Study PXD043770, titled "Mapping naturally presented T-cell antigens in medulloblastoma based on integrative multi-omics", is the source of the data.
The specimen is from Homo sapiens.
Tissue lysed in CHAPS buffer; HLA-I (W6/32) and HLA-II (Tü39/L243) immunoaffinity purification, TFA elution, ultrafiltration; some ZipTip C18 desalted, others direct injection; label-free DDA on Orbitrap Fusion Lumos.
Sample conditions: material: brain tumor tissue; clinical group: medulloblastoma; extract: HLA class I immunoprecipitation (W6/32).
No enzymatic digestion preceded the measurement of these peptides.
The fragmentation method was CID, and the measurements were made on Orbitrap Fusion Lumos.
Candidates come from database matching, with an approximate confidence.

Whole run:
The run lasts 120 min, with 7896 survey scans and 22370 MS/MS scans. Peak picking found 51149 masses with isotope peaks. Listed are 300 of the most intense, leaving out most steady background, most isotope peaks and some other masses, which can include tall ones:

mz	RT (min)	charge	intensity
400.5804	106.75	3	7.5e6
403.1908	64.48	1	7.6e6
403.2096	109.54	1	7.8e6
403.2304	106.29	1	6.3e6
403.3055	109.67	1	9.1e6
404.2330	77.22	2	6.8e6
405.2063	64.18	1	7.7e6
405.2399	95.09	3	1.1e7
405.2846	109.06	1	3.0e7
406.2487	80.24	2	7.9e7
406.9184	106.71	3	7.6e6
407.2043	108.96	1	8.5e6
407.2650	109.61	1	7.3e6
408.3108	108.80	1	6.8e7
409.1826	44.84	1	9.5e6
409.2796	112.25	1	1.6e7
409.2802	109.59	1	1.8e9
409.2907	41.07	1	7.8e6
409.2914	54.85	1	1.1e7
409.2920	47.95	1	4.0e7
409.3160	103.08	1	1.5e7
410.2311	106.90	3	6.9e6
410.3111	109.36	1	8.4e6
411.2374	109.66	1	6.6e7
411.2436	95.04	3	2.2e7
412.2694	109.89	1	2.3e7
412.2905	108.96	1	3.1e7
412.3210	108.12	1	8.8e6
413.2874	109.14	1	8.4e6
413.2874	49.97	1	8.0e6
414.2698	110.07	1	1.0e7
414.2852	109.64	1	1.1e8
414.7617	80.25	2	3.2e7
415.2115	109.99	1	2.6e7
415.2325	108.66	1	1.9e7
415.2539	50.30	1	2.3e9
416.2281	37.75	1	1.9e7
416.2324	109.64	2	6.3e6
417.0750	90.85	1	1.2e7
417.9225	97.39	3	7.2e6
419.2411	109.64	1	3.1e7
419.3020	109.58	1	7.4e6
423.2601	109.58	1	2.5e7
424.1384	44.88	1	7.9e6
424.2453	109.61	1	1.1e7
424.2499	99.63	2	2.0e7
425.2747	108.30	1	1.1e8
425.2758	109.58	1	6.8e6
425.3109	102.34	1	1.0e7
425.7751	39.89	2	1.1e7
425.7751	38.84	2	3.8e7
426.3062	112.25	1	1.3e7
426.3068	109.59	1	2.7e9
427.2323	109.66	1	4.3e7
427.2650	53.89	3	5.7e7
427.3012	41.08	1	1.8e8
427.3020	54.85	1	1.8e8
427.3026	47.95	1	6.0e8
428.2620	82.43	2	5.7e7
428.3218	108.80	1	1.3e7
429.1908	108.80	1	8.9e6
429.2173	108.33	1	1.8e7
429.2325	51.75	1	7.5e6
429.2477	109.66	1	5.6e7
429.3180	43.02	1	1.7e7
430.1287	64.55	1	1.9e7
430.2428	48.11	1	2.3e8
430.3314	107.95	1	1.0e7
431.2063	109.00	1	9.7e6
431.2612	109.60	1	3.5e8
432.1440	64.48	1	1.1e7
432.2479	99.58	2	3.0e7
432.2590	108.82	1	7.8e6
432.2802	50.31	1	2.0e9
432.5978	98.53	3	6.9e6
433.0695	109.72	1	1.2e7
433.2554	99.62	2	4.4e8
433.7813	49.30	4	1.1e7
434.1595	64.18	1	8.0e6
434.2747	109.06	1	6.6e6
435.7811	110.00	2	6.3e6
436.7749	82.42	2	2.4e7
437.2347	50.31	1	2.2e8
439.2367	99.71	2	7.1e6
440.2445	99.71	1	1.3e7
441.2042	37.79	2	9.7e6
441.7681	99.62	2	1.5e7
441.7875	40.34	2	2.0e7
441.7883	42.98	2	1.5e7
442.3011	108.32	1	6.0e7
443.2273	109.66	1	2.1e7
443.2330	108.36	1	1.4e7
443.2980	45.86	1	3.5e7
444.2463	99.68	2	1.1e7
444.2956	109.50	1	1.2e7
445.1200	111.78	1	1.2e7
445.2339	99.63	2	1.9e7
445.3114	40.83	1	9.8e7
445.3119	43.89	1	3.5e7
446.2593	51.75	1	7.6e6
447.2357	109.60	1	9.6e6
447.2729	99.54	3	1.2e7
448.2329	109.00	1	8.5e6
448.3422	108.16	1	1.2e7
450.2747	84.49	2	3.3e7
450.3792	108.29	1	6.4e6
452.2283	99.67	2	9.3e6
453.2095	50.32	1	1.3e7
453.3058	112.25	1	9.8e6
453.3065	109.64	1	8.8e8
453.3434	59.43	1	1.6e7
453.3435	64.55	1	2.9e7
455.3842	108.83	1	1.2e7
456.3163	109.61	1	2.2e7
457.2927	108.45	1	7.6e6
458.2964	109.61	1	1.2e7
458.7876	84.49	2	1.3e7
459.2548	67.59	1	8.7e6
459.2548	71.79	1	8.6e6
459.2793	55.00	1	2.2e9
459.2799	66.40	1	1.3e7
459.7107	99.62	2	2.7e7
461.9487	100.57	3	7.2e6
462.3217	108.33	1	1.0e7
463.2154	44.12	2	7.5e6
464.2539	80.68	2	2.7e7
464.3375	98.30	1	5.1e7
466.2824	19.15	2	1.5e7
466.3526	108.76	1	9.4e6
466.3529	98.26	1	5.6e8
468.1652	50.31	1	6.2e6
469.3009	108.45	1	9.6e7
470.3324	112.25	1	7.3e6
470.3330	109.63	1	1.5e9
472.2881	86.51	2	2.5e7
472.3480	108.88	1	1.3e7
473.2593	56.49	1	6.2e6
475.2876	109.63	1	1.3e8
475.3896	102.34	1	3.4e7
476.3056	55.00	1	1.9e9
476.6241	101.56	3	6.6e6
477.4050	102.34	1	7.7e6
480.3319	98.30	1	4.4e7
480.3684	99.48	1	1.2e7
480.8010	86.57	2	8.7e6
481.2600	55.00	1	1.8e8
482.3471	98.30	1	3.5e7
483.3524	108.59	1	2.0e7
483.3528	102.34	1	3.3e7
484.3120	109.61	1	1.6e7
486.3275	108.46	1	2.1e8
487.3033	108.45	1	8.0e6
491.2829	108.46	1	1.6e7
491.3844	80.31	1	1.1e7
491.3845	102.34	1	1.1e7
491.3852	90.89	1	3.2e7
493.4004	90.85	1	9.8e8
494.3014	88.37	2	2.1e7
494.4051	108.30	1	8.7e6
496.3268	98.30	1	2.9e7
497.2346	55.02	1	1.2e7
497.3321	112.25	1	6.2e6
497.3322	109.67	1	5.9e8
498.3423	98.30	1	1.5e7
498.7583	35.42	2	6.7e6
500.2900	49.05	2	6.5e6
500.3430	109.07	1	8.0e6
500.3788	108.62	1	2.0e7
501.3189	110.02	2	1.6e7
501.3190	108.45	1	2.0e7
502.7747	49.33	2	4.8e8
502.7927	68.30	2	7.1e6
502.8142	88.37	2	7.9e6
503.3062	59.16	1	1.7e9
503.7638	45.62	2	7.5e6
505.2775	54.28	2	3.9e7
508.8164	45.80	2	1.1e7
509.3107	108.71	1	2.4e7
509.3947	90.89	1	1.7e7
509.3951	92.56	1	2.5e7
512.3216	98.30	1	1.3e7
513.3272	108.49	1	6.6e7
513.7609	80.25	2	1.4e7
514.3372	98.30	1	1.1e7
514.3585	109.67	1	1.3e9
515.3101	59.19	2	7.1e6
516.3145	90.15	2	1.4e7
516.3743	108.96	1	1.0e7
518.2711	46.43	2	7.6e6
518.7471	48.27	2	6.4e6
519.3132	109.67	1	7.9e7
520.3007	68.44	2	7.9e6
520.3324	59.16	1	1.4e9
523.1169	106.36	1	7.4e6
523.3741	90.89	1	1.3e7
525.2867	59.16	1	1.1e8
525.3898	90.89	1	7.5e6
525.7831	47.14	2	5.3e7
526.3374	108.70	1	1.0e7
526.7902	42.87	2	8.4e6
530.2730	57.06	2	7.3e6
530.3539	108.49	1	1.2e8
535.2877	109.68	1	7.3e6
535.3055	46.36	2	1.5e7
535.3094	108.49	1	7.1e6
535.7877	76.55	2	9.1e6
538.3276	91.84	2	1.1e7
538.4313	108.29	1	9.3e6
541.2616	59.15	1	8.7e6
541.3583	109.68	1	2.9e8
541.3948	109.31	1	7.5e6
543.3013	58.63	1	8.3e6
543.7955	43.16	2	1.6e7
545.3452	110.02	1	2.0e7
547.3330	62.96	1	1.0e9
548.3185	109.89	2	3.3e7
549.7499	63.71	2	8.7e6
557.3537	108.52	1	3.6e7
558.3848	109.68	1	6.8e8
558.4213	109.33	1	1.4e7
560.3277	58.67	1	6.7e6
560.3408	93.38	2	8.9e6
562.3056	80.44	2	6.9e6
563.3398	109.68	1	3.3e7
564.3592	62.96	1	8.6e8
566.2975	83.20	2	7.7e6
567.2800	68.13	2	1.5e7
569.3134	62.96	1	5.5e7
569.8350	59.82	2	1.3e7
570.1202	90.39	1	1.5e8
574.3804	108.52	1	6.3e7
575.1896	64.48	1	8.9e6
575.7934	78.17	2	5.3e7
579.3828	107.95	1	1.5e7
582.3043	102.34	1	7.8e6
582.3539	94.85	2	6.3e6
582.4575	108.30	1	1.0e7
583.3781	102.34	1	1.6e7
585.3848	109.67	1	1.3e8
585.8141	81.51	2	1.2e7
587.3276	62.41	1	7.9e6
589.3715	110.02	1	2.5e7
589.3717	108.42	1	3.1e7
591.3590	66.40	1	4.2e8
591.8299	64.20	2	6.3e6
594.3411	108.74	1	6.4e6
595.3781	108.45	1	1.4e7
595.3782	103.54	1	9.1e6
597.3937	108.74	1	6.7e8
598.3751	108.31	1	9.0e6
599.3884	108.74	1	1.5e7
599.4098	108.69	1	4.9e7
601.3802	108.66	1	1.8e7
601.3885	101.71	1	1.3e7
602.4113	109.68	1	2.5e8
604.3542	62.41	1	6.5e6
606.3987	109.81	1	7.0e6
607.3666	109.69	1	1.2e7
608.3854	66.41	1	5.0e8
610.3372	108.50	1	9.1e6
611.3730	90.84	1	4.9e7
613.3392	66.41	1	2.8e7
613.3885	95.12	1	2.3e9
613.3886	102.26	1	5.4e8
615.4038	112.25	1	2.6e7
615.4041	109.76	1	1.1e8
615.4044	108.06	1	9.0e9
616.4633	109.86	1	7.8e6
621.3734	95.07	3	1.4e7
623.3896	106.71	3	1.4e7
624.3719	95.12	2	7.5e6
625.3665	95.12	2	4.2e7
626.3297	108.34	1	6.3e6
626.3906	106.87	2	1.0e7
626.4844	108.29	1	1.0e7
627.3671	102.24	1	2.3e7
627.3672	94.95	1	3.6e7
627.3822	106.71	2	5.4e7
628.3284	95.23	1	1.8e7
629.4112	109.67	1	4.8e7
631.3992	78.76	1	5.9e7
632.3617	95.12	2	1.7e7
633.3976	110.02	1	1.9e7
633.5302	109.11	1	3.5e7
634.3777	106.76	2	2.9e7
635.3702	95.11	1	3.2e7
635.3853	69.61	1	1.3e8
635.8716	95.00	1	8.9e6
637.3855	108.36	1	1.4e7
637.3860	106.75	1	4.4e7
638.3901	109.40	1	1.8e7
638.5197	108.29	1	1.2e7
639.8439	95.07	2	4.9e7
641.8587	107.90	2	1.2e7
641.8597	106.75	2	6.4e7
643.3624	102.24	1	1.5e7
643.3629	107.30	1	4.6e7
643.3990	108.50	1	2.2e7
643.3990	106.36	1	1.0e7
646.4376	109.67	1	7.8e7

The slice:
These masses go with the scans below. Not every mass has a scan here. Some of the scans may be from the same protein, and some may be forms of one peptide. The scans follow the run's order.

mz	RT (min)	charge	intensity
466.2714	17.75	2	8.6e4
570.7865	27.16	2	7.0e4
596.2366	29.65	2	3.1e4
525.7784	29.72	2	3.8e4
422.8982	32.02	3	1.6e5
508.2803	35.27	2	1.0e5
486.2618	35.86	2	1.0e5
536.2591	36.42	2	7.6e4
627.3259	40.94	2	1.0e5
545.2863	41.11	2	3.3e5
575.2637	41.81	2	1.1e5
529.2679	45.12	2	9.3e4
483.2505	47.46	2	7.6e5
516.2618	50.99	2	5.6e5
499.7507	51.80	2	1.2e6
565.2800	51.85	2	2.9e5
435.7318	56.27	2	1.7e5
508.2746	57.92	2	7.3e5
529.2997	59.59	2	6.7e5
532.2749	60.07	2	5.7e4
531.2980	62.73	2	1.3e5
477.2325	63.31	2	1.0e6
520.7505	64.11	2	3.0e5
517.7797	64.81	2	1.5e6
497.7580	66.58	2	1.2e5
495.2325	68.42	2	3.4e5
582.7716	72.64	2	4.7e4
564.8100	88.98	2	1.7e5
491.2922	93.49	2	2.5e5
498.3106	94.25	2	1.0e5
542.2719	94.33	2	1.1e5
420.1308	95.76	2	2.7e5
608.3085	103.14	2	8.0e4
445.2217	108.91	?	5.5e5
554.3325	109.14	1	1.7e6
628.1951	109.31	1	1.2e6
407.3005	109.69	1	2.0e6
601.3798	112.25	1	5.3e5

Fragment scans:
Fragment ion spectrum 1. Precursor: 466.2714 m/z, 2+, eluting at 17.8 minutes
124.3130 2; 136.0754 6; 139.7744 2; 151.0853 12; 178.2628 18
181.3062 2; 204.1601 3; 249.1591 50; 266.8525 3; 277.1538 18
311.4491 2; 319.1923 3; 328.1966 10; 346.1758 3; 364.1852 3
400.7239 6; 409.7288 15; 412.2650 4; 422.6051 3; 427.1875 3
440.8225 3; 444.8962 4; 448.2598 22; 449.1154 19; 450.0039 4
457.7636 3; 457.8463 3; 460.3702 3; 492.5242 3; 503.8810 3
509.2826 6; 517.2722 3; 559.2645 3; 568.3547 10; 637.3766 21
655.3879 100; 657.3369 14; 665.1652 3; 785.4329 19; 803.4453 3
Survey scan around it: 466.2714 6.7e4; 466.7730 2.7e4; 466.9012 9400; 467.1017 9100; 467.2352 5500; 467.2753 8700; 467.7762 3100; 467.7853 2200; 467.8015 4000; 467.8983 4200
Marked peaks: 136.0754 = imm Y | 249.1591 = a2+ | 277.1538 = b2+ | 319.1923 = y6-H2O++ | 328.1966 = y6++ | 346.1758 = b3-H2O+ | 364.1852 = b3+ | 400.7239 = y7-H2O++ | 409.7288 = y7++ | 412.2650 = y3+ | 568.3547 = y5+ | 637.3766 = y6-H2O+ | 655.3879 = y6+ | 657.3369 = b6+ | 785.4329 = b7+
Peptide candidates: {"LYSGVHKK": "firm"}
Source protein: SAM and SH3 domain-containing protein 1 (SASH1, O94885)

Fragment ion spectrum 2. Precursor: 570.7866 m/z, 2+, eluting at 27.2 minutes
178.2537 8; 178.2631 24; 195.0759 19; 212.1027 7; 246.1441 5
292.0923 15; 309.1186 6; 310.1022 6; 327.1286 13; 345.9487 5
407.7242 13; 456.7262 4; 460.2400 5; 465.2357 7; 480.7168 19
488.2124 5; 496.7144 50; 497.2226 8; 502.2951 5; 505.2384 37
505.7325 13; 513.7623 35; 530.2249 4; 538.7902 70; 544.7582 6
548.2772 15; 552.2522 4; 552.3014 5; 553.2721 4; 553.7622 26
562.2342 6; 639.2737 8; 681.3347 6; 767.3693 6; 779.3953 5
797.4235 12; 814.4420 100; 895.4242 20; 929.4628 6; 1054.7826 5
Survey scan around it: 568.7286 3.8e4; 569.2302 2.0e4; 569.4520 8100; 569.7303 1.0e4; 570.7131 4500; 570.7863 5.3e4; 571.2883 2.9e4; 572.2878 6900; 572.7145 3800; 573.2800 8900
Marked peaks: 195.0759 = b2-NH3+ | 212.1027 = b2+ | 246.1441 = y2+ | 309.1186 = b3-H2O+ | 310.1022 = b3-NH3+ | 327.1286 = b3+ | 407.7242 = y7++ | 456.7262 = y8-NH3++ | 465.2357 = y8++ | 502.2951 = y4+ | 505.2384 = b9++ | 513.7623 = y9++ | 639.2737 = b6+ | 767.3693 = b7+ | 797.4235 = y7-NH3+ | 814.4420 = y7+ | 895.4242 = b8+ | 929.4628 = y8+
Peptide candidates: {"NPDPSQKQNL": "firm"}
Source protein: Osteopontin (SPP1, P10451)

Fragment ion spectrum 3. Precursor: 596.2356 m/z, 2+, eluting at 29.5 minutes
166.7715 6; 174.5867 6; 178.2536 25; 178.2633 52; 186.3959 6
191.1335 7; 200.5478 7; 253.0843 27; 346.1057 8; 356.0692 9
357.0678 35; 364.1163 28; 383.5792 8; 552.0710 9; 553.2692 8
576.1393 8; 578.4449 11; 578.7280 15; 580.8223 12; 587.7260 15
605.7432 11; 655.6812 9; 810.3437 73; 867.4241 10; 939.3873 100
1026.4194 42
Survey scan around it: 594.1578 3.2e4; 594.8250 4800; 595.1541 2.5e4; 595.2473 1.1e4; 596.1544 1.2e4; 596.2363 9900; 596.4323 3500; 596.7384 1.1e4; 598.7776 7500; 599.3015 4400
Marked peaks: none made
Peptide candidates: unassigned

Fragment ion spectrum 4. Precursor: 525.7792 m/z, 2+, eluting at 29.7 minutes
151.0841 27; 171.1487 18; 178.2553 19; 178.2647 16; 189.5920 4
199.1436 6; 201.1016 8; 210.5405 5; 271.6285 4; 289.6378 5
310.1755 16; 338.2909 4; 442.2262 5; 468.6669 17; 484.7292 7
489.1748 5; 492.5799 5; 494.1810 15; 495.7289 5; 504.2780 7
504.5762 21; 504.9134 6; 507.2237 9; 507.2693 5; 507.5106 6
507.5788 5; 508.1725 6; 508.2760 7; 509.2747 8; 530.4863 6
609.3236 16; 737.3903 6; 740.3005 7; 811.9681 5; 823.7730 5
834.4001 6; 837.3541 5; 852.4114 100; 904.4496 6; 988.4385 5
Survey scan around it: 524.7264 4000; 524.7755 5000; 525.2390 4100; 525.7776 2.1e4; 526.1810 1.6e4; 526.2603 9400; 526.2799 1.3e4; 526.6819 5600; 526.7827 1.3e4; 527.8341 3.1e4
Marked peaks: 171.1487 = a2+ | 199.1436 = b2+ | 442.2262 = b4+ | 508.2760 = y4+ | 609.3236 = y5+ | 737.3903 = y6+ | 834.4001 = y7-H2O+ | 852.4114 = y7+ | 904.4496 = b8+
Peptide candidates: {"VVDQTTLM(ox)K": "firm"}
Source protein: Transformation/transcription domain-associated protein (TRRAP, Q9Y4A5)

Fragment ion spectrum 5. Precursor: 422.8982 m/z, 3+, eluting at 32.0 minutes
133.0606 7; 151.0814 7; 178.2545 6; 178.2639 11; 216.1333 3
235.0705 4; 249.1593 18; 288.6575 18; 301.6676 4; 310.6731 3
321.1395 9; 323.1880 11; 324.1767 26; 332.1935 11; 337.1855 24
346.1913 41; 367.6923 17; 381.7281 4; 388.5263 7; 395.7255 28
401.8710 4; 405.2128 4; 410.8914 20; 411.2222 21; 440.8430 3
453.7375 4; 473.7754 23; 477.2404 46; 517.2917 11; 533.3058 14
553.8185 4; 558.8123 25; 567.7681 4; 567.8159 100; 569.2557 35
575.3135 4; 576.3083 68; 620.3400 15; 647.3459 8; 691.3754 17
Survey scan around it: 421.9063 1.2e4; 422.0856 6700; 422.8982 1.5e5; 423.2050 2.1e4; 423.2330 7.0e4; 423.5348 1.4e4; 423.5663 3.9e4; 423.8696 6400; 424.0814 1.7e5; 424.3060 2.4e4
Marked peaks: 133.0606 = y1+ | 216.1333 = b2+ | 288.6575 = y5++ | 301.6676 = b6-H2O++ | 310.6731 = b6++ | 321.1395 = y3+ | 324.1767 = y6++ | 337.1855 = b7-H2O++ | 346.1913 = b7++ | 367.6923 = y7++ | 395.7255 = b8++ | 405.2128 = VAFS internal | 473.7754 = b9++ | 477.2404 = y4+ | 517.2917 = b10++ | 533.3058 = b5+ | 558.8123 = b11-H2O++ | 567.8159 = b11++ | 576.3083 = y5+ | 620.3400 = b6+ | 647.3459 = y6+ | 691.3754 = b7+
Peptide candidates: {"SKVAFSAVRSTN": "firm"}
Source protein: Cerebellin-4 (CBLN4, Q9NTU7)

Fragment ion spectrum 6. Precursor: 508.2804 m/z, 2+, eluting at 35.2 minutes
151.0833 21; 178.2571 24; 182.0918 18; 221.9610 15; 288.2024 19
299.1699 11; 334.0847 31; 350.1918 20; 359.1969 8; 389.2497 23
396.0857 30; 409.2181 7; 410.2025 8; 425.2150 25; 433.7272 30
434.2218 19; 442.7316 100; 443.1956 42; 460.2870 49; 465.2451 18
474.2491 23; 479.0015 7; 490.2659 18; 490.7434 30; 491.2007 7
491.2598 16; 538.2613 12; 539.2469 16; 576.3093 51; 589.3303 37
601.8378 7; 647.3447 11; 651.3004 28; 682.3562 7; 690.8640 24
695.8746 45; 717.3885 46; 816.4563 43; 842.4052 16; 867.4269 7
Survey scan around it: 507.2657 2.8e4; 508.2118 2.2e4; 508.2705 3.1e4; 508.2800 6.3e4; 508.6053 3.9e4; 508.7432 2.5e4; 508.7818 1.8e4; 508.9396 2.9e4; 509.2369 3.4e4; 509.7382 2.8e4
Marked peaks: 182.0918 = b2-H2O+ | 288.2024 = y2+ | 299.1699 = b3+ | 350.1918 = y6-H2O++ | 359.1969 = y6++ | 389.2497 = y3+ | 409.2181 = b4-H2O+ | 410.2025 = b4-NH3+ | 433.7272 = b8-H2O++ | 434.2218 = b8-NH3++ | 442.7316 = b8++ | 460.2870 = y4+ | 538.2613 = b5-H2O+ | 539.2469 = b5-NH3+ | 589.3303 = y5+ | 717.3885 = y6+ | 816.4563 = y7+ | 867.4269 = b8-NH3+
Peptide candidates: {"QAVQEATRL": "firm"}
Source protein: Plectin (PLEC, Q15149)

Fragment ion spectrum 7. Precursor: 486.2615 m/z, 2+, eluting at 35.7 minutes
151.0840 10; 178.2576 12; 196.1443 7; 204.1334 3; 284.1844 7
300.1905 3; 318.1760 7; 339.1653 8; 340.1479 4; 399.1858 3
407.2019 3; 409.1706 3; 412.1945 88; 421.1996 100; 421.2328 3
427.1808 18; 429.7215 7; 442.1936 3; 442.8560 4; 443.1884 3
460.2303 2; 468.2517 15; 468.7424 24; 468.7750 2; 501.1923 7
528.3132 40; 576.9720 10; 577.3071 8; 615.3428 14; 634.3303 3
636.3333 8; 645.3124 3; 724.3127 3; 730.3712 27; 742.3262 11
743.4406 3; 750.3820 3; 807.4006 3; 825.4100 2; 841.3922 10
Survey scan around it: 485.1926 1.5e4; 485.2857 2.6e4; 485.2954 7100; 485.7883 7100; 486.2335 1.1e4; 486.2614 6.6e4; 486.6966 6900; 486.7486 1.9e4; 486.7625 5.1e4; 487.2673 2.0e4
Marked peaks: 204.1334 = y2+ | 318.1760 = y3+ | 339.1653 = b3-H2O+ | 340.1479 = b3-NH3+ | 427.1808 = b4-NH3+ | 528.3132 = y5+ | 615.3428 = y6+ | 636.3333 = b6-H2O+ | 730.3712 = y7+ | 750.3820 = b7-H2O+ | 807.4006 = b8-H2O+ | 825.4100 = b8+
Peptide candidates: {"QIDSPLNGK": "firm"}
Source protein: Vascular cell adhesion protein 1 (VCAM1, P19320)

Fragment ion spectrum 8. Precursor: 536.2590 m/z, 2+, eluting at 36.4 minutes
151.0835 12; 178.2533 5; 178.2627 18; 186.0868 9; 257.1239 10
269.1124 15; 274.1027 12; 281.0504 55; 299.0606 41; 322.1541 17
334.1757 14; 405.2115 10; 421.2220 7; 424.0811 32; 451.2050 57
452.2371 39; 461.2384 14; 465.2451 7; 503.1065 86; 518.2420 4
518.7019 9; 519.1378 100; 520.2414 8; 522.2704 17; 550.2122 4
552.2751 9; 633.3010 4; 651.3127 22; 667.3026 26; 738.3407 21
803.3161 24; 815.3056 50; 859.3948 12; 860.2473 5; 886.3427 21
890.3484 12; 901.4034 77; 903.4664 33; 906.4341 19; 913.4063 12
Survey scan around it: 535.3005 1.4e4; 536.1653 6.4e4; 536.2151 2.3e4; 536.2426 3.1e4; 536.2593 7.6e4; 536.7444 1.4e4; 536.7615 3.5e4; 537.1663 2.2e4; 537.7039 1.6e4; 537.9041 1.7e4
Marked peaks: 274.1027 = ADS internal | 334.1757 = b3+ | 405.2115 = b4+ | 451.2050 = y8++ | 465.2451 = y4+ | 520.2414 = b5+ | 552.2751 = y5+ | 667.3026 = y6+ | 738.3407 = y7+ | 901.4034 = y8+
Peptide candidates: {"AVYADSGNFK": "firm"}
Source protein: Protein fem-1 homolog C (FEM1C, Q96JP0)

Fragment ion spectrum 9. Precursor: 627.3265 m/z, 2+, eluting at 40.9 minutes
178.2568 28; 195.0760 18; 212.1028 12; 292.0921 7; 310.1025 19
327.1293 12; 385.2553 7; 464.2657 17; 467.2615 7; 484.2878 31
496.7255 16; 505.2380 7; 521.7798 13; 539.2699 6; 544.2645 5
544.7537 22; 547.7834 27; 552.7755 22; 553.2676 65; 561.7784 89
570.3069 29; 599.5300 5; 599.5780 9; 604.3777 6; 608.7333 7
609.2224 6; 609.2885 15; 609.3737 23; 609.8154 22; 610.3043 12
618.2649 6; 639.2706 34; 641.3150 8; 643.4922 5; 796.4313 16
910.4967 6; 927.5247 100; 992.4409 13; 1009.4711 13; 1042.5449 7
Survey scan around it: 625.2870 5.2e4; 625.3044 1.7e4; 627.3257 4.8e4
Compared with scan 2, the neutral mass is about 113.08 Da heavier. Shared peaks include that scan's b2+, b3+, b6+ and b9++. Shifted by that mass, divided by the ion's charge: scan 2's y7+ to 927.5247 (y8+ here), y7++ to 464.2657 (y8++ here), y8+ to 1042.5449 (y9+ here), y8++ to 521.7798 (y9++ here), y9++ to 570.3069 (y10++ here).
Marked peaks: 195.0760 = b2-NH3+ | 212.1028 = b2+ | 310.1025 = b3-NH3+ | 327.1293 = b3+ | 464.2657 = y8++ | 484.2878 = KQNL internal | 496.7255 = b9-NH3++ | 505.2380 = b9++ | 521.7798 = y9++ | 552.7755 = b10-H2O++ | 553.2676 = b10-NH3++ | 561.7784 = b10++ | 570.3069 = y10++ | 639.2706 = b6+ | 910.4967 = y8-NH3+ | 927.5247 = y8+ | 992.4409 = b9-NH3+ | 1009.4711 = b9+ | 1042.5449 = y9+
Peptide candidates: {"NPDPSQKQNLL": "firm"}
Source protein: Osteopontin (SPP1, P10451)

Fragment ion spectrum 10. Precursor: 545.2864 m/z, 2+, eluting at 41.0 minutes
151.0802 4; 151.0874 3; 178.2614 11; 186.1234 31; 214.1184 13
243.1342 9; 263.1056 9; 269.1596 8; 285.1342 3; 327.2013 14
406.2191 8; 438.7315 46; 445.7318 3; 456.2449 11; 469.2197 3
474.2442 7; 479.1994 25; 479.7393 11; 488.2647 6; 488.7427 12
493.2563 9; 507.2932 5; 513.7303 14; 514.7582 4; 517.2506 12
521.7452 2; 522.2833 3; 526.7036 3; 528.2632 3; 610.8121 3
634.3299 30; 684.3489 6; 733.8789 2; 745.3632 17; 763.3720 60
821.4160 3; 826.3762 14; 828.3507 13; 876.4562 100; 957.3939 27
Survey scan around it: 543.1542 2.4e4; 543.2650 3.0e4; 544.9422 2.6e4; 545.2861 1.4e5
Marked peaks: 186.1234 = a2+ | 214.1184 = b2+ | 243.1342 = IE internal | 269.1596 = y2+ | 327.2013 = b3+ | 406.2191 = y3+ | 438.7315 = y7++ | 456.2449 = b4+ | 479.7393 = b8++ | 488.2647 = y8++ | 517.2506 = y4-H2O+ | 634.3299 = y5+ | 684.3489 = b6+ | 745.3632 = y6-H2O+ | 763.3720 = y6+ | 821.4160 = b7+ | 876.4562 = y7+
Peptide candidates: {"NVIEVEHHL": "firm"}
Source protein: Lysyl oxidase homolog 3 (LOXL3, P58215)

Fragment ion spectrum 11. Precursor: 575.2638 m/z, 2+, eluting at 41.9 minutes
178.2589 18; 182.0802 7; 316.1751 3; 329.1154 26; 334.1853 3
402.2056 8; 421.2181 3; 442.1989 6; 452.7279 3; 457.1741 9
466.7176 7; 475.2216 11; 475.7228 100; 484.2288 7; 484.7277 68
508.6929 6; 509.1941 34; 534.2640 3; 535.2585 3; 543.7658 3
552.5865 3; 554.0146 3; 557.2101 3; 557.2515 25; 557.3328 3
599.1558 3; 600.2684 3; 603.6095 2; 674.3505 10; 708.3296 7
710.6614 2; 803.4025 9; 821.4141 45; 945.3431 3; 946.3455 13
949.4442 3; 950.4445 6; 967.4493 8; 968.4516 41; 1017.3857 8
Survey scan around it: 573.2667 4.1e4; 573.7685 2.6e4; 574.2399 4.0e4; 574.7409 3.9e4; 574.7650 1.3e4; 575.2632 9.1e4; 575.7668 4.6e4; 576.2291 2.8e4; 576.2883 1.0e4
Marked peaks: 182.0802 = y1+ | 316.1751 = b3-H2O+ | 329.1154 = y2+ | 334.1853 = b3+ | 402.2056 = b8-H2O++ | 421.2181 = b4+ | 442.1989 = y3+ | 475.7228 = b9-H2O++ | 484.7277 = b9++ | 600.2684 = y5+ | 708.3296 = b7+ | 803.4025 = b8-H2O+ | 821.4141 = b8+ | 950.4445 = b9-H2O+ | 968.4516 = b9+
Peptide candidates: {"HPVSEGTLM(ox)Y": "firm"}
Source protein: Chondroitin sulfate glucuronyltransferase (CHPF2, Q9P2E5)

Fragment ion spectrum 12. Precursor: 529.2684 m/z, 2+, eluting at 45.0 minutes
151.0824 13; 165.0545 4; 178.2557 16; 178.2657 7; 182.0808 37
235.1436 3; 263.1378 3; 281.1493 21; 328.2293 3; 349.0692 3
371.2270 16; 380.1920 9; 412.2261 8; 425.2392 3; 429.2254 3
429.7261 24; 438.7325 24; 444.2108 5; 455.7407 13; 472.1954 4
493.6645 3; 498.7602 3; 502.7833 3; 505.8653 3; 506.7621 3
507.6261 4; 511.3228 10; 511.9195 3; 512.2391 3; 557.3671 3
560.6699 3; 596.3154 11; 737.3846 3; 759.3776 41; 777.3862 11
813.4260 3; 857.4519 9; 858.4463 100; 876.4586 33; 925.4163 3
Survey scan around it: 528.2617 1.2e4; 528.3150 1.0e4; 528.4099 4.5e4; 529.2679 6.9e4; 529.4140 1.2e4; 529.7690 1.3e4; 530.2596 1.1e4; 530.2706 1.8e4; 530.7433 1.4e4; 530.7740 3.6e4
Marked peaks: 182.0808 = y1+ | 263.1378 = y2-H2O+ | 281.1493 = y2+ | 380.1920 = b7-H2O++ | 429.2254 = y7++ | 429.7261 = b8-H2O++ | 438.7325 = b8++ | 444.2108 = y3+ | 455.7407 = y8-H2O++ | 596.3154 = b6-H2O+ | 759.3776 = b7-H2O+ | 777.3862 = b7+ | 857.4519 = y7+ | 858.4463 = b8-H2O+ | 876.4586 = b8+
Peptide candidates: {"EASGRIYVY": "good"}
Source protein: Rap guanine nucleotide exchange factor 5 (RAPGEF5, Q92565)

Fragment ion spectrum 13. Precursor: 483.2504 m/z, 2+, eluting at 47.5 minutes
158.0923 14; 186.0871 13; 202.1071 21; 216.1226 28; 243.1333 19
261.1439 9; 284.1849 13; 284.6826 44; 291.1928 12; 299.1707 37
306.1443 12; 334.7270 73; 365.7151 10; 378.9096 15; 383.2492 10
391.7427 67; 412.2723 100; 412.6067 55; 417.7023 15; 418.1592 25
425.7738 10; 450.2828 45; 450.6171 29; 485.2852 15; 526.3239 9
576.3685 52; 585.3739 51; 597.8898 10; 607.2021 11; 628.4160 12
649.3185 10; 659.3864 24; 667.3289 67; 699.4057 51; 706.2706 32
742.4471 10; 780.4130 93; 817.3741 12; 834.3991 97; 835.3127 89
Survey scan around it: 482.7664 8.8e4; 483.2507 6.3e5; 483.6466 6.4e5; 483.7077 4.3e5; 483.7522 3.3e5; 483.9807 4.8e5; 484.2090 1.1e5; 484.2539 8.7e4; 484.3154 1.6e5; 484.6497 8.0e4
Marked peaks: 158.0923 = a2+ | 186.0871 = b2+ | 243.1333 = y2-H2O+ | 261.1439 = y2+ | 299.1707 = b3+ | 417.7023 = b7++ | 649.3185 = y5-H2O+ | 667.3289 = y5+ | 780.4130 = y6+ | 817.3741 = b7-NH3+ | 834.3991 = b7+
Peptide candidates: {"NAIKDYEL": "firm"}
Source protein: Plectin (PLEC, Q15149)

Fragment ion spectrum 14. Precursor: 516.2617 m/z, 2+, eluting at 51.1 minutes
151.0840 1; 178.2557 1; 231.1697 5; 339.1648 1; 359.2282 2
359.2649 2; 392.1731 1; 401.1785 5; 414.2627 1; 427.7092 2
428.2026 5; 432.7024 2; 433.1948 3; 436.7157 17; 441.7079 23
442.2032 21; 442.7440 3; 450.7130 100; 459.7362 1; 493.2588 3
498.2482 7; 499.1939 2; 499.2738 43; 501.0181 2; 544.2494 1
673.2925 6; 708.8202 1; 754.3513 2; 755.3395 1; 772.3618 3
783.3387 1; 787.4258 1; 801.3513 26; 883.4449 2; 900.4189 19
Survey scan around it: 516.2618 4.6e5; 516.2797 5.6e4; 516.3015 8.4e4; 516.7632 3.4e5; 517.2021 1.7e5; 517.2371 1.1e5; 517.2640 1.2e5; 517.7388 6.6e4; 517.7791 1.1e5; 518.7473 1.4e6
Marked peaks: 231.1697 = y2+ | 359.2282 = y3+ | 392.1731 = b7-H2O++ | 401.1785 = b7++ | 441.7079 = b8-H2O++ | 442.2032 = b8-NH3++ | 450.7130 = b8++ | 544.2494 = b5+ | 673.2925 = b6+ | 783.3387 = b7-H2O+ | 801.3513 = b7+ | 900.4189 = b8+
Peptide candidates: {"TAHSFEQVL": "firm"}
Source protein: Serine/threonine-protein kinase DCLK2 (DCLK2, Q8N568) (or a close relative)

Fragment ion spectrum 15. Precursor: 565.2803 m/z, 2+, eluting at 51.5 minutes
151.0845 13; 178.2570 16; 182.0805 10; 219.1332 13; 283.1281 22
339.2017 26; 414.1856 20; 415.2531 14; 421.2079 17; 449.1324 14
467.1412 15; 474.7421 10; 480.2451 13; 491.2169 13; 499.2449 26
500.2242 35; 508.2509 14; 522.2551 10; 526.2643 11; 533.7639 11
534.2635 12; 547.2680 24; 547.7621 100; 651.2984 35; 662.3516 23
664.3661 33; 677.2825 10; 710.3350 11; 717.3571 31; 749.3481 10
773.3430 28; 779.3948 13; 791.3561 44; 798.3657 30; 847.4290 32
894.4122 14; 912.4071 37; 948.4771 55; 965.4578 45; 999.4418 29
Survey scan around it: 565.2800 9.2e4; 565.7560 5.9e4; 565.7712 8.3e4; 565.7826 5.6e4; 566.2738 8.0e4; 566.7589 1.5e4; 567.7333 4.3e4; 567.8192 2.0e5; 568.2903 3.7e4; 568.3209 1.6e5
Marked peaks: 182.0805 = y1+ | 283.1281 = y2+ | 339.2017 = b3+ | 662.3516 = b6+ | 677.2825 = y6-NH3+ | 773.3430 = y7-H2O+ | 791.3561 = y7+ | 847.4290 = b8+ | 948.4771 = b9+ | 999.4418 = y9-NH3+
Peptide candidates: {"LPQPPEGQTY": "good"}
Source protein: Ubiquitin-conjugating enzyme E2 variant 2 (UBE2V2, Q15819)

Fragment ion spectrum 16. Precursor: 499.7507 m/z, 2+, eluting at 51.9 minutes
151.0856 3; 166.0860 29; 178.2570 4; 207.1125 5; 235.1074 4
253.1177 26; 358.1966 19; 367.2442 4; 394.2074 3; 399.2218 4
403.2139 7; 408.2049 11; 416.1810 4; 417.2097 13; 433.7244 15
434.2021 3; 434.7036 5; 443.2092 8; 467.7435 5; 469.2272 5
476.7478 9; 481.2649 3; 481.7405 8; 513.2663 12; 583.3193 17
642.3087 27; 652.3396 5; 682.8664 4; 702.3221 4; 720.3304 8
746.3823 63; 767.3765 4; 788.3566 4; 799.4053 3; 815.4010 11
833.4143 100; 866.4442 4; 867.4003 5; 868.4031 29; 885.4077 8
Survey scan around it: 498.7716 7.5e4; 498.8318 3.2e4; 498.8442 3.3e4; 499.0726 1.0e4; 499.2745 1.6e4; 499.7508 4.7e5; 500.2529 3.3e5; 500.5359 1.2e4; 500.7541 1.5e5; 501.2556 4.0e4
Marked peaks: 166.0860 = y1+ | 235.1074 = y2-H2O+ | 253.1177 = y2+ | 367.2442 = b3+ | 408.2049 = b7-H2O++ | 416.1810 = y3+ | 417.2097 = b7++ | 434.2021 = y7-H2O++ | 443.2092 = y7++ | 583.3193 = b5+ | 720.3304 = PRTDYS internal | 746.3823 = b6+ | 788.3566 = y6+ | 815.4010 = b7-H2O+ | 833.4143 = b7+ | 867.4003 = y7-H2O+ | 885.4077 = y7+
Peptide candidates: {"LPRTDYSF": "firm"}
Source protein: HLA class II histocompatibility antigen, DP alpha 1 chain (HLA-DPA1, P20036)
Looks chimeric with: SPVTQEPEL, 2+, precursor 500.25. Ions: 358.1966 = y3+ | 513.2663 = b5+ | 642.3087 = b6+ | 868.4031 = b8+

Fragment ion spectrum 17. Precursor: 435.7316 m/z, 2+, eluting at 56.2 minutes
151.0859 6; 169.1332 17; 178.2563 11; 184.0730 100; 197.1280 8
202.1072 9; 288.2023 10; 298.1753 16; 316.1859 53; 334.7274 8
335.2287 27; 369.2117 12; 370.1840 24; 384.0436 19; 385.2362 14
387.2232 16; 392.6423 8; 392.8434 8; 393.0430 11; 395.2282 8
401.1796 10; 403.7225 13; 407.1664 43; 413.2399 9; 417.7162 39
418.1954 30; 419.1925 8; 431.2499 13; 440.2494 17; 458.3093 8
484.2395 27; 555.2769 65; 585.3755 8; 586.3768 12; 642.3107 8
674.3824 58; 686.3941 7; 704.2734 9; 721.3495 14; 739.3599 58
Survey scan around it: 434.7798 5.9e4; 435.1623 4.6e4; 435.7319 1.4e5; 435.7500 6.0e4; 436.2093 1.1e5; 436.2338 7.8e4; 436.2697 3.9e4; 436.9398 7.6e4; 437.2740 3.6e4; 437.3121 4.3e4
Marked peaks: 298.1753 = b3+ | 316.1859 = y3+ | 369.2117 = b4+ | 387.2232 = y4+ | 484.2395 = b5+ | 555.2769 = b6+ | 642.3107 = y7-H2O+ | 721.3495 = b8-H2O+ | 739.3599 = b8+
Peptide candidates: {"LPSADAPSL": "tentative", "DLGPTAPSL": "speculative"}
Another sequence also explains some of the peaks.
Source protein: Solute carrier family 12 member 4 (SLC12A4, Q9UP95), if the peptide is right

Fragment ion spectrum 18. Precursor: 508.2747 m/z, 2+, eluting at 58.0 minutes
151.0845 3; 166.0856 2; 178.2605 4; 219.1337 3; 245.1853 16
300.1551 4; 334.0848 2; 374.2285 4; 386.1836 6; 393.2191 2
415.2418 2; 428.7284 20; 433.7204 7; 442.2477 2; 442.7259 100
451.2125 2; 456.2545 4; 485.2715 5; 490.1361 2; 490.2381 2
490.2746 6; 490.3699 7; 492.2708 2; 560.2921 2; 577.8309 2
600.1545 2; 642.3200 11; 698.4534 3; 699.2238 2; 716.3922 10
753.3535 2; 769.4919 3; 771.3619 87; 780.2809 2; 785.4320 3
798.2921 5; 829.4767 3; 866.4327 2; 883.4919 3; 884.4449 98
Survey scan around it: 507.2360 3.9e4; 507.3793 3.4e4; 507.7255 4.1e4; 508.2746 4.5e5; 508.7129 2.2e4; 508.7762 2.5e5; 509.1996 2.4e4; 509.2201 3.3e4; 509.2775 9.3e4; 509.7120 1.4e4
Marked peaks: 245.1853 = y2+ | 300.1551 = b3+ | 374.2285 = y3+ | 386.1836 = b7++ | 415.2418 = y7++ | 433.7204 = b8-H2O++ | 442.2477 = y8-NH3++ | 442.7259 = b8++ | 456.2545 = b4+ | 560.2921 = y5+ | 642.3200 = b6+ | 716.3922 = y6+ | 753.3535 = b7-H2O+ | 771.3619 = b7+ | 829.4767 = y7+ | 866.4327 = b8-H2O+ | 883.4919 = y8-NH3+ | 884.4449 = b8+
Peptide candidates: {"DAIRDAEIL": "firm"}
Source protein: Annexin A7 (ANXA7, P20073)

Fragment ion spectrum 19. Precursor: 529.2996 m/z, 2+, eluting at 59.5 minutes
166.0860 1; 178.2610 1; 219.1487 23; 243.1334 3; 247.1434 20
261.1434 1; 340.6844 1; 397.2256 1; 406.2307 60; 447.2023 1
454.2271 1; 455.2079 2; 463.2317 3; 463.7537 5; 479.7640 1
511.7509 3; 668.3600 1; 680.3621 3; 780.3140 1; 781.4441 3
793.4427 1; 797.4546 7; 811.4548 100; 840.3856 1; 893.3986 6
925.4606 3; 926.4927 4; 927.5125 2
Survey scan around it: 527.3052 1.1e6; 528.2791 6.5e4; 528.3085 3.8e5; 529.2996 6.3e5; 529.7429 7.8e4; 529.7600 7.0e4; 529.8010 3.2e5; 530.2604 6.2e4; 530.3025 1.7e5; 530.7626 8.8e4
Marked peaks: 219.1487 = a2+ | 243.1334 = y2-H2O+ | 247.1434 = b2+ | 261.1434 = y2+ | 397.2256 = y7-H2O++ | 406.2307 = y7++ | 463.7537 = b8++ | 479.7640 = y8++ | 680.3621 = PKEPVE internal | 793.4427 = y7-H2O+ | 797.4546 = b7+ | 811.4548 = y7+ | 926.4927 = b8+
Peptide candidates: {"VFPKEPVEL": "firm"}
Source protein: HLA class II histocompatibility antigen, DP alpha 1 chain (HLA-DPA1, P20036)

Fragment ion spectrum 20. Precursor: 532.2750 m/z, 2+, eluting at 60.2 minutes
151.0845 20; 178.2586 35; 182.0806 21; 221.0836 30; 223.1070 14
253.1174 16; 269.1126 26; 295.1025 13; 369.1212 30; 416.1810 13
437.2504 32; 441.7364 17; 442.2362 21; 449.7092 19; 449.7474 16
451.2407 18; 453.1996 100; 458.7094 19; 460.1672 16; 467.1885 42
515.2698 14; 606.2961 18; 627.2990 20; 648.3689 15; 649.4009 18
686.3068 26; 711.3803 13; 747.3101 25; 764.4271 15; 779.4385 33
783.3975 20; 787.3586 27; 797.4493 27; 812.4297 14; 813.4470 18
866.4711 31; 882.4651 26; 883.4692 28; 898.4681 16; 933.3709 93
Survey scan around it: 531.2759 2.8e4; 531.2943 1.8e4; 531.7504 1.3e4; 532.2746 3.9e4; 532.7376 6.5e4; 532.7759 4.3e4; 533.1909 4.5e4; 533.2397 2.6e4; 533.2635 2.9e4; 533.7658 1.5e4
Marked peaks: 182.0806 = y1+ | 437.2504 = y3+ | 441.7364 = b8++ | 627.2990 = b6+ | 649.4009 = y5+ | 764.4271 = y6+ | 783.3975 = b7+ | 882.4651 = b8+ | 883.4692 = b8+ iso1
Peptide candidates: {"DPSDLVRVY": "firm"}
Source protein: CMRF35-like molecule 2 (CD300E, Q496F6)

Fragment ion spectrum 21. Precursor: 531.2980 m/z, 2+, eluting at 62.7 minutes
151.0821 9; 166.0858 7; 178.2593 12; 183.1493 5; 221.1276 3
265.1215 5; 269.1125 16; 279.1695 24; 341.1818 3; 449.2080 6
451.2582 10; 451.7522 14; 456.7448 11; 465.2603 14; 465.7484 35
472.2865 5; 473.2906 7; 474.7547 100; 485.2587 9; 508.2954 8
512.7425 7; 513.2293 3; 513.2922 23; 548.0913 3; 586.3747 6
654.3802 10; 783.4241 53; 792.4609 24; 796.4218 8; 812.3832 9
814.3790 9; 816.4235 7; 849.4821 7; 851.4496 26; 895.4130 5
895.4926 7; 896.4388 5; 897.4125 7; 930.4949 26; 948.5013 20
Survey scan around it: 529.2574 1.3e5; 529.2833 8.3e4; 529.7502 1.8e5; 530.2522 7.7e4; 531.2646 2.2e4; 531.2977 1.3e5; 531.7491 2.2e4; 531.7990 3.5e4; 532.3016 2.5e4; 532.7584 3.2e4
Marked peaks: 183.1493 = a2+ | 279.1695 = y2+ | 341.1818 = PDK internal | 456.7448 = b8-H2O++ | 465.7484 = b8++ | 474.7547 = y8++ | 654.3802 = b6+ | 783.4241 = b7+ | 851.4496 = y7+ | 930.4949 = b8+ | 948.5013 = y8+
Peptide candidates: {"LPDKTVEFL": "firm"}
Source protein: A-kinase anchor protein 8 (AKAP8, O43823)

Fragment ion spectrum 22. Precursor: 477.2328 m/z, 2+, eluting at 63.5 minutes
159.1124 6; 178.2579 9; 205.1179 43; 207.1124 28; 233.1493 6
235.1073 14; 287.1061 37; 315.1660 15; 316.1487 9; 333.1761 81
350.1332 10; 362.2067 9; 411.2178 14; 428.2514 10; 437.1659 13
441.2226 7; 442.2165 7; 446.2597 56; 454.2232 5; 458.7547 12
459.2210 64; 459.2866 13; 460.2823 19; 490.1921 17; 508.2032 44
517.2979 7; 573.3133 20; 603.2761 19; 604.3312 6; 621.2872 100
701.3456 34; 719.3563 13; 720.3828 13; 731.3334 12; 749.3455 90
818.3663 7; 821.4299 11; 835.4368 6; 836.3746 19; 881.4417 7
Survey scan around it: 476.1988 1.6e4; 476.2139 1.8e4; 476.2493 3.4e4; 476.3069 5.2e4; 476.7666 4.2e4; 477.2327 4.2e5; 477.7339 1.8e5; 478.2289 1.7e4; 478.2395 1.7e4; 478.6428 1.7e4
Marked peaks: 205.1179 = y2+ | 207.1124 = a2+ | 235.1073 = b2+ | 315.1660 = y3-H2O+ | 316.1487 = y3-NH3+ | 333.1761 = y3+ | 350.1332 = b3+ | 428.2514 = y4-H2O+ | 437.1659 = b4+ | 446.2597 = y4+ | 490.1921 = b5-H2O+ | 508.2032 = b5+ | 517.2979 = y5+ | 603.2761 = b6-H2O+ | 604.3312 = y6+ | 621.2872 = b6+ | 701.3456 = y7-H2O+ | 719.3563 = y7+ | 731.3334 = b7-H2O+ | 749.3455 = b7+ | 818.3663 = b8-H2O+ | 836.3746 = b8+
Peptide candidates: {"SFDSALQSV": "firm"}
Source protein: E3 SUMO-protein ligase RanBP2 (RANBP2, P49792)

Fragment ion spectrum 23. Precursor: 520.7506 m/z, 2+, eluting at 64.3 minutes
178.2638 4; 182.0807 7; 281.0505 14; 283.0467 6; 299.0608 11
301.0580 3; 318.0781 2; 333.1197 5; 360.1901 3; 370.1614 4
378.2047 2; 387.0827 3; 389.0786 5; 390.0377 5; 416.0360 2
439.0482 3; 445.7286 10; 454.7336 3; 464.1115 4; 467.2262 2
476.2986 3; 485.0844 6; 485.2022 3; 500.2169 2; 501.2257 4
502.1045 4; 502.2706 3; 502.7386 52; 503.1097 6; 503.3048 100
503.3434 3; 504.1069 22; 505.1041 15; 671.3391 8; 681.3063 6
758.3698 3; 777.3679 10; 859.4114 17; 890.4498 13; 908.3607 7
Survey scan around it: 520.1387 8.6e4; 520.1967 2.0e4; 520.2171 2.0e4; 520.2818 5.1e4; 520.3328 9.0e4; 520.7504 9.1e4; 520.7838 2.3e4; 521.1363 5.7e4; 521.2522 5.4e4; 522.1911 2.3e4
Marked peaks: 182.0807 = y1+ | 360.1901 = b3+ | 370.1614 = y3+ | 671.3391 = b6+ | 681.3063 = y6+ | 758.3698 = b7+ | 859.4114 = b8+
Peptide candidates: {"YPVPDVSTY": "good"}
Source protein: RNA-binding protein 10 (RBM10, P98175)

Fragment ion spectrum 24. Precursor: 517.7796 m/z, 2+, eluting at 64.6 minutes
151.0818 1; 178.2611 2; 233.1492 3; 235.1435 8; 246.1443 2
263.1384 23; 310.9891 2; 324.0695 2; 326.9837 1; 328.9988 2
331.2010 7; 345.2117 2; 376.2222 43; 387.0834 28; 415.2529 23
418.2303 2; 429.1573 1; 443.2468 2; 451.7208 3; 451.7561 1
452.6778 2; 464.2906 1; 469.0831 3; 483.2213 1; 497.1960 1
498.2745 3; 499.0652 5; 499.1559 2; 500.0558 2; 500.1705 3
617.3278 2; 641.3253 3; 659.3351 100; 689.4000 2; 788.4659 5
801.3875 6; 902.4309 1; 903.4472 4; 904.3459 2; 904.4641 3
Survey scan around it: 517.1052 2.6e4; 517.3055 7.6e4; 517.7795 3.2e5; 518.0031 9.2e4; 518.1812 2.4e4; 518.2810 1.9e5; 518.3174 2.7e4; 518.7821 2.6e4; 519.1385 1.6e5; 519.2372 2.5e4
Marked peaks: 233.1492 = y2+ | 235.1435 = a2+ | 263.1384 = b2+ | 376.2222 = b3+ | 418.2303 = y4+ | 617.3278 = b6+ | 641.3253 = y7-H2O+ | 659.3351 = y7+ | 903.4472 = b9+
Peptide candidates: {"VYIPGSNATL": "firm"}
Source protein: Protocadherin gamma-A1 (PCDHGA1, Q9Y5H4) (or a close relative)

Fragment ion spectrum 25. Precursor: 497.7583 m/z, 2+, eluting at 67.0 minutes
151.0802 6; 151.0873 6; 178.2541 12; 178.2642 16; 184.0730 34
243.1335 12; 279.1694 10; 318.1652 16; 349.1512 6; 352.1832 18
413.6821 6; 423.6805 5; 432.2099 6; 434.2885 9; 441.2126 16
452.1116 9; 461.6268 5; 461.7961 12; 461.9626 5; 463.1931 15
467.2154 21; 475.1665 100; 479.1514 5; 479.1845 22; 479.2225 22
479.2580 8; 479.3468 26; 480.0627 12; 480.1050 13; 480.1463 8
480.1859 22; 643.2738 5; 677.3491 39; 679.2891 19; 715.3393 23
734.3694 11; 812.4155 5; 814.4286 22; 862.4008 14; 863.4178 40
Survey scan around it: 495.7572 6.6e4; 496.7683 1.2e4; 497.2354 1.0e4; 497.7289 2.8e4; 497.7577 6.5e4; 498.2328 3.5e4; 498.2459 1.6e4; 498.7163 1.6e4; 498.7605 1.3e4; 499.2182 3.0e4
Marked peaks: none made
Peptide candidates: no reliable match

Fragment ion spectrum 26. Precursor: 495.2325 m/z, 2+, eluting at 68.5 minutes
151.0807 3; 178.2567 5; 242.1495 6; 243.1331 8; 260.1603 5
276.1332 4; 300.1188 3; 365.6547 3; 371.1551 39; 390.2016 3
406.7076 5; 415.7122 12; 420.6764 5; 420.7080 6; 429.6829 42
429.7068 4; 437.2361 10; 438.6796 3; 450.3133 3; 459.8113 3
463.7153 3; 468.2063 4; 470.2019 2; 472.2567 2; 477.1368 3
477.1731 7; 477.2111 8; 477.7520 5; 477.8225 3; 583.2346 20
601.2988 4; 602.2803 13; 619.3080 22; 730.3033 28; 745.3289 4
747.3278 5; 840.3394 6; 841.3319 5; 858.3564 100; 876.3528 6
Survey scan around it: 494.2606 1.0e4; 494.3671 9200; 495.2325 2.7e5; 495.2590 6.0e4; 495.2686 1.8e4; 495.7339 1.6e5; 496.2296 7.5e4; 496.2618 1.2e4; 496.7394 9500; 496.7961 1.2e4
Marked peaks: 242.1495 = y2-H2O+ | 243.1331 = y2-NH3+ | 260.1603 = y2+ | 276.1332 = FQ internal | 300.1188 = b3+ | 371.1551 = b4+ | 390.2016 = y3-NH3+ | 468.2063 = b5+ | 583.2346 = b6+ | 601.2988 = y5-H2O+ | 602.2803 = y5-NH3+ | 619.3080 = y5+ | 730.3033 = b7+ | 841.3319 = b8-NH3+ | 858.3564 = b8+
Peptide candidates: {"SPDAPDFQL": "firm"}
Source protein: Chromodomain-helicase-DNA-binding protein 6 (CHD6, Q8TD26)

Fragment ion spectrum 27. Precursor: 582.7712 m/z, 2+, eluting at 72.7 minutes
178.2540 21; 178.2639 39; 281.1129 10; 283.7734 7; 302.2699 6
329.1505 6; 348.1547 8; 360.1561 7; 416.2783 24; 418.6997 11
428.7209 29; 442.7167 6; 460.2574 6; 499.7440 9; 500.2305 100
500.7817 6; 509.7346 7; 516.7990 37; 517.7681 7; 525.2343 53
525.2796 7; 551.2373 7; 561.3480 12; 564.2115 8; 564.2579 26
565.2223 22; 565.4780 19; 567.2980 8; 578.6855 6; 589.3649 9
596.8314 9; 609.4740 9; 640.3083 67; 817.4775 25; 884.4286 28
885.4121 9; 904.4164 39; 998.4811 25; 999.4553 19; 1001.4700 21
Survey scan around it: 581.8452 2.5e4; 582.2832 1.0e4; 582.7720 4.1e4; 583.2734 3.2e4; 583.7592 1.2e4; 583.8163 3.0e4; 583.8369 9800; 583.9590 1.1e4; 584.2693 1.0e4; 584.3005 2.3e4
Marked peaks: 281.1129 = y2+ | 360.1561 = PFD internal | 442.7167 = b7++ | 500.2305 = b8++ | 525.2343 = y4+ | 640.3083 = b5+ | 884.4286 = b7+ | 904.4164 = y7+ | 999.4553 = b8+ | 1001.4700 = y8+
Peptide candidates: {"YPLEHPFDF": "firm"}
Source protein: Sphingosine-1-phosphate lyase 1 (SGPL1, O95470)

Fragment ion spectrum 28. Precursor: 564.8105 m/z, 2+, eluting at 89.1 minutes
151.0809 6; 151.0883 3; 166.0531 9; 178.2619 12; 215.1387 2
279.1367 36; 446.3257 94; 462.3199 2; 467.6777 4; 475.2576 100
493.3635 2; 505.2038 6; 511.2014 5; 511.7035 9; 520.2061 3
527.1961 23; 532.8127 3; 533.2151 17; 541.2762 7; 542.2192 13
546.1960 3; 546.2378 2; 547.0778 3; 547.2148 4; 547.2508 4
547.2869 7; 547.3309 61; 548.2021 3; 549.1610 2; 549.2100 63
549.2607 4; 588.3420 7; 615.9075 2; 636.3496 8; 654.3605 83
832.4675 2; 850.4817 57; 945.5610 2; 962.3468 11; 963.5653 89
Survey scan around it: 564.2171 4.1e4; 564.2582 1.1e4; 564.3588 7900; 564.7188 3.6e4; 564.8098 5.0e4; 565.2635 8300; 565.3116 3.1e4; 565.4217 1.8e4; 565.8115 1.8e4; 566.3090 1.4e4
Marked peaks: 166.0531 = y1+ | 215.1387 = y2-CH4SO+ | 279.1367 = y2+ | 475.2576 = y4+ | 532.8127 = parent-CH4SO++ | 541.2762 = b5+ | 588.3420 = y5+ | 636.3496 = b6-H2O+ | 654.3605 = b6+ | 832.4675 = b8-H2O+ | 850.4817 = b8+ | 945.5610 = b9-H2O+ | 963.5653 = b9+
Peptide candidates: {"IPWGSIPVLM(ox)": "good"}
Source protein: Complement C1q subcomponent subunit B (C1QB, P02746)

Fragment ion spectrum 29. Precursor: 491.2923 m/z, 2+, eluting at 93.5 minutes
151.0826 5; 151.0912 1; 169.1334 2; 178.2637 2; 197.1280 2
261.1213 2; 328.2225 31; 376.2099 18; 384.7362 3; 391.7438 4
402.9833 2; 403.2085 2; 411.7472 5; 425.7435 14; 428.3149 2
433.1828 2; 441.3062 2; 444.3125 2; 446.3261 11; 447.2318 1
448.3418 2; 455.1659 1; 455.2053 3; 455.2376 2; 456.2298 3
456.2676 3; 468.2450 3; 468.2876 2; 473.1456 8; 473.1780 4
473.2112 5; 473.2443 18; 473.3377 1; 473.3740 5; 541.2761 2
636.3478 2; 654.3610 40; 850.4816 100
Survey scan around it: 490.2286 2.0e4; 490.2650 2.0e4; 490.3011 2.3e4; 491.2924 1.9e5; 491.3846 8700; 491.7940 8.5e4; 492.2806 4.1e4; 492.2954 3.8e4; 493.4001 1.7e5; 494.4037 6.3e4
Compared with scan 28, this peptide measures about 147.04 Da lighter. Shared peaks include that scan's b5+, b6+ and b8+. Moved by the same mass: that scan's y4+ to 328.2225 (y3+ here), y5+ to 441.3062 (y4+ here).
Marked peaks: 169.1334 = PV-CO internal | 197.1280 = PV internal | 328.2225 = y3+ | 441.3062 = y4+ | 541.2761 = b5+ | 636.3478 = b6-H2O+ | 654.3610 = b6+ | 850.4816 = b8+
Peptide candidates: {"IPWGSIPVL": "good"}
Source protein: Complement C1q subcomponent subunit B (C1QB, P02746)

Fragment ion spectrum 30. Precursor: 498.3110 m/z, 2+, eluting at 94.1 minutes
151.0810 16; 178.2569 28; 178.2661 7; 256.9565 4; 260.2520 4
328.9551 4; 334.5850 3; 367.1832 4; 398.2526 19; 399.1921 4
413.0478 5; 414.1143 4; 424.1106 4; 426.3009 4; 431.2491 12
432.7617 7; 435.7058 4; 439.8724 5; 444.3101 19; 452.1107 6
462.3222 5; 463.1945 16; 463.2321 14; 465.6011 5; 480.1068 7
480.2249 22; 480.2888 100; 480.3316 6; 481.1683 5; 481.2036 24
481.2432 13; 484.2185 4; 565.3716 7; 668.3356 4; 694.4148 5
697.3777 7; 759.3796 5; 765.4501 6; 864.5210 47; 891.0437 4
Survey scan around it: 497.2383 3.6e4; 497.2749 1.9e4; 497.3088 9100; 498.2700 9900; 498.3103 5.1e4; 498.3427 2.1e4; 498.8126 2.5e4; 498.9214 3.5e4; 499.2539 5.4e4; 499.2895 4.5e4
Marked peaks: 431.2491 = y4+ | 565.3716 = b5+ | 694.4148 = b6+ | 765.4501 = b7+ | 864.5210 = b8+
Peptide candidates: {"IPQLLEAVL": "firm"}
Source protein: Fucose mutarotase (FUOM, A2VDF0)

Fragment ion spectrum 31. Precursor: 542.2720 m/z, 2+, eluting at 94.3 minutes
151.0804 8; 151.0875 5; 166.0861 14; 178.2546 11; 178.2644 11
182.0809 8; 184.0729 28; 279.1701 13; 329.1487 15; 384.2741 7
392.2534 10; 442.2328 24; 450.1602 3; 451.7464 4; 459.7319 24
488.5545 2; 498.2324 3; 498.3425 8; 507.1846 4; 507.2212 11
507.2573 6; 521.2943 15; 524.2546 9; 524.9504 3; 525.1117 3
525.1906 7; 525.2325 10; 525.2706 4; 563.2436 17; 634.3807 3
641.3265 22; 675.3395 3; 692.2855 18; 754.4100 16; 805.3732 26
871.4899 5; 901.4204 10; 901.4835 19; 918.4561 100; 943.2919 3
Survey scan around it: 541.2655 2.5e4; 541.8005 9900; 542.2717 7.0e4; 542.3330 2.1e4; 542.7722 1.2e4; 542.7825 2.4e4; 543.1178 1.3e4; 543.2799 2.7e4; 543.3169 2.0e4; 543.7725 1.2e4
Marked peaks: 166.0861 = y1+ | 279.1701 = y2+ | 392.2534 = y3+ | 450.1602 = b4+ | 521.2943 = y4+ | 563.2436 = b5+ | 634.3807 = y5+ | 692.2855 = b6+ | 805.3732 = b7+ | 901.4204 = b8-NH3+ | 918.4561 = b8+
Peptide candidates: {"NYGDIELLF": "firm"}
Source protein: Transformation/transcription domain-associated protein (TRRAP, Q9Y4A5)

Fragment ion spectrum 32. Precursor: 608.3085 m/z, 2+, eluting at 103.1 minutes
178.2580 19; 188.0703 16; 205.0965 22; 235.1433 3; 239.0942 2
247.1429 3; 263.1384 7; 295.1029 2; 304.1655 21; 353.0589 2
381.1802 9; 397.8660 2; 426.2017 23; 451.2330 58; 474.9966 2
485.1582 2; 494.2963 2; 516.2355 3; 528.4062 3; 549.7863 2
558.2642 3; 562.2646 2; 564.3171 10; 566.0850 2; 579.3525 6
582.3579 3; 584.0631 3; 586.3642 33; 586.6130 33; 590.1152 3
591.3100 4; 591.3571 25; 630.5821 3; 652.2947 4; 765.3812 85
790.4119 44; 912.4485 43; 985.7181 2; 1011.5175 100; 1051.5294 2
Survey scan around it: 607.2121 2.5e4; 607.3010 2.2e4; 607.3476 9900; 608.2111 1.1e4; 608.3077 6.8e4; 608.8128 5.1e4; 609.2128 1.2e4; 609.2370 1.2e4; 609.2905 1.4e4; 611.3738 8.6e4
Marked peaks: 205.0965 = y1+ | 235.1433 = a2+ | 247.1429 = FV internal | 263.1384 = b2+ | 304.1655 = y2+ | 426.2017 = b3+ | 451.2330 = y3+ | 564.3171 = y4+ | 652.2947 = b5+ | 765.3812 = b6+ | 790.4119 = y6+ | 912.4485 = b7+ | 1011.5175 = b8+
Peptide candidates: {"VYYPELFVW": "firm"}
Source protein: Neuronal regeneration-related protein (NREP, Q16612)

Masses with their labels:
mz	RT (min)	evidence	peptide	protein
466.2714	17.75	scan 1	LYSGVHKK	SASH1
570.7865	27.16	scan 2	NPDPSQKQNL	SPP1
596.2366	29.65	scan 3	unknown	-
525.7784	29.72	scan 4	VVDQTTLM(ox)K	TRRAP
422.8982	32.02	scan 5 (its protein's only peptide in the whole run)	SKVAFSAVRSTN	CBLN4 (rests on one peptide)
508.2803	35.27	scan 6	QAVQEATRL	PLEC
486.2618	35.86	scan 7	QIDSPLNGK	VCAM1
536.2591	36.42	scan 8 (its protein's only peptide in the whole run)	AVYADSGNFK	FEM1C (rests on one peptide)
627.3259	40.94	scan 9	NPDPSQKQNLL	SPP1
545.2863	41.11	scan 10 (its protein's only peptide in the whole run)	NVIEVEHHL	LOXL3 (rests on one peptide)
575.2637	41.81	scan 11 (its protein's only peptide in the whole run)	HPVSEGTLM(ox)Y	CHPF2 (rests on one peptide)
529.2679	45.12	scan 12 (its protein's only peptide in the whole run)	EASGRIYVY	RAPGEF5 (rests on one peptide)
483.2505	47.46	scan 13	NAIKDYEL	PLEC
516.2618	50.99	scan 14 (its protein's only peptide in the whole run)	TAHSFEQVL	DCLK2 (or a close relative) (rests on one peptide)
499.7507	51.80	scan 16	LPRTDYSF	HLA-DPA1
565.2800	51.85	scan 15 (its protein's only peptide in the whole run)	LPQPPEGQTY	UBE2V2 (rests on one peptide)
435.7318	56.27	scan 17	LPSADAPSL (uncertain)	SLC12A4, if the peptide is right
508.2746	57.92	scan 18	DAIRDAEIL	ANXA7
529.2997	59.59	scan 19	VFPKEPVEL	HLA-DPA1
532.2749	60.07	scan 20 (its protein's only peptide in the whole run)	DPSDLVRVY	CD300E (rests on one peptide)
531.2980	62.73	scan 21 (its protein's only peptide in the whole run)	LPDKTVEFL	AKAP8 (rests on one peptide)
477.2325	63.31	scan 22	SFDSALQSV	RANBP2
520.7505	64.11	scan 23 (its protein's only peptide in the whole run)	YPVPDVSTY	RBM10 (rests on one peptide)
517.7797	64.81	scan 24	VYIPGSNATL	PCDHGA1 (or a close relative)
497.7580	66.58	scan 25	unknown	-
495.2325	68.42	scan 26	SPDAPDFQL	CHD6
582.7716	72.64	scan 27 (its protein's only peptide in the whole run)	YPLEHPFDF	SGPL1 (rests on one peptide)
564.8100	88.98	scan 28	IPWGSIPVLM(ox)	C1QB
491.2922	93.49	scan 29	IPWGSIPVL	C1QB
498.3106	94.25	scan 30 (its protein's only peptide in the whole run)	IPQLLEAVL	FUOM (rests on one peptide)
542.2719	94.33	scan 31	NYGDIELLF	TRRAP
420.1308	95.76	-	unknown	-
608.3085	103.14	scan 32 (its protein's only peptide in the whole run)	VYYPELFVW	NREP (rests on one peptide)
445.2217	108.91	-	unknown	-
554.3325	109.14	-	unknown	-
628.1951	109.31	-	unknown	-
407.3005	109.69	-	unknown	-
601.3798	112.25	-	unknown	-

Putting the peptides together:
- Scans 2 and 9: 2 peptides of Osteopontin (SPP1, P10451). These scans cover residues 45-55 of its 314 residues.
- Scans 4 and 31: 2 peptides of Transformation/transcription domain-associated protein (TRRAP, Q9Y4A5). These scans cover residues 11-19 and 1707-1715 of its 3859 residues.
- Scans 6 and 13: 2 peptides of Plectin (PLEC, Q15149). These scans cover residues 1414-1421 and 2454-2462 of its 4684 residues.
- Scans 16 and 19: 2 peptides of HLA class II histocompatibility antigen, DP alpha 1 chain (HLA-DPA1, P20036). These scans cover residues 122-130 and 169-176 of its 260 residues.
- Scans 28 and 29: 2 peptides of Complement C1q subcomponent subunit B (C1QB, P02746). These scans cover residues 5-14 of its 253 residues.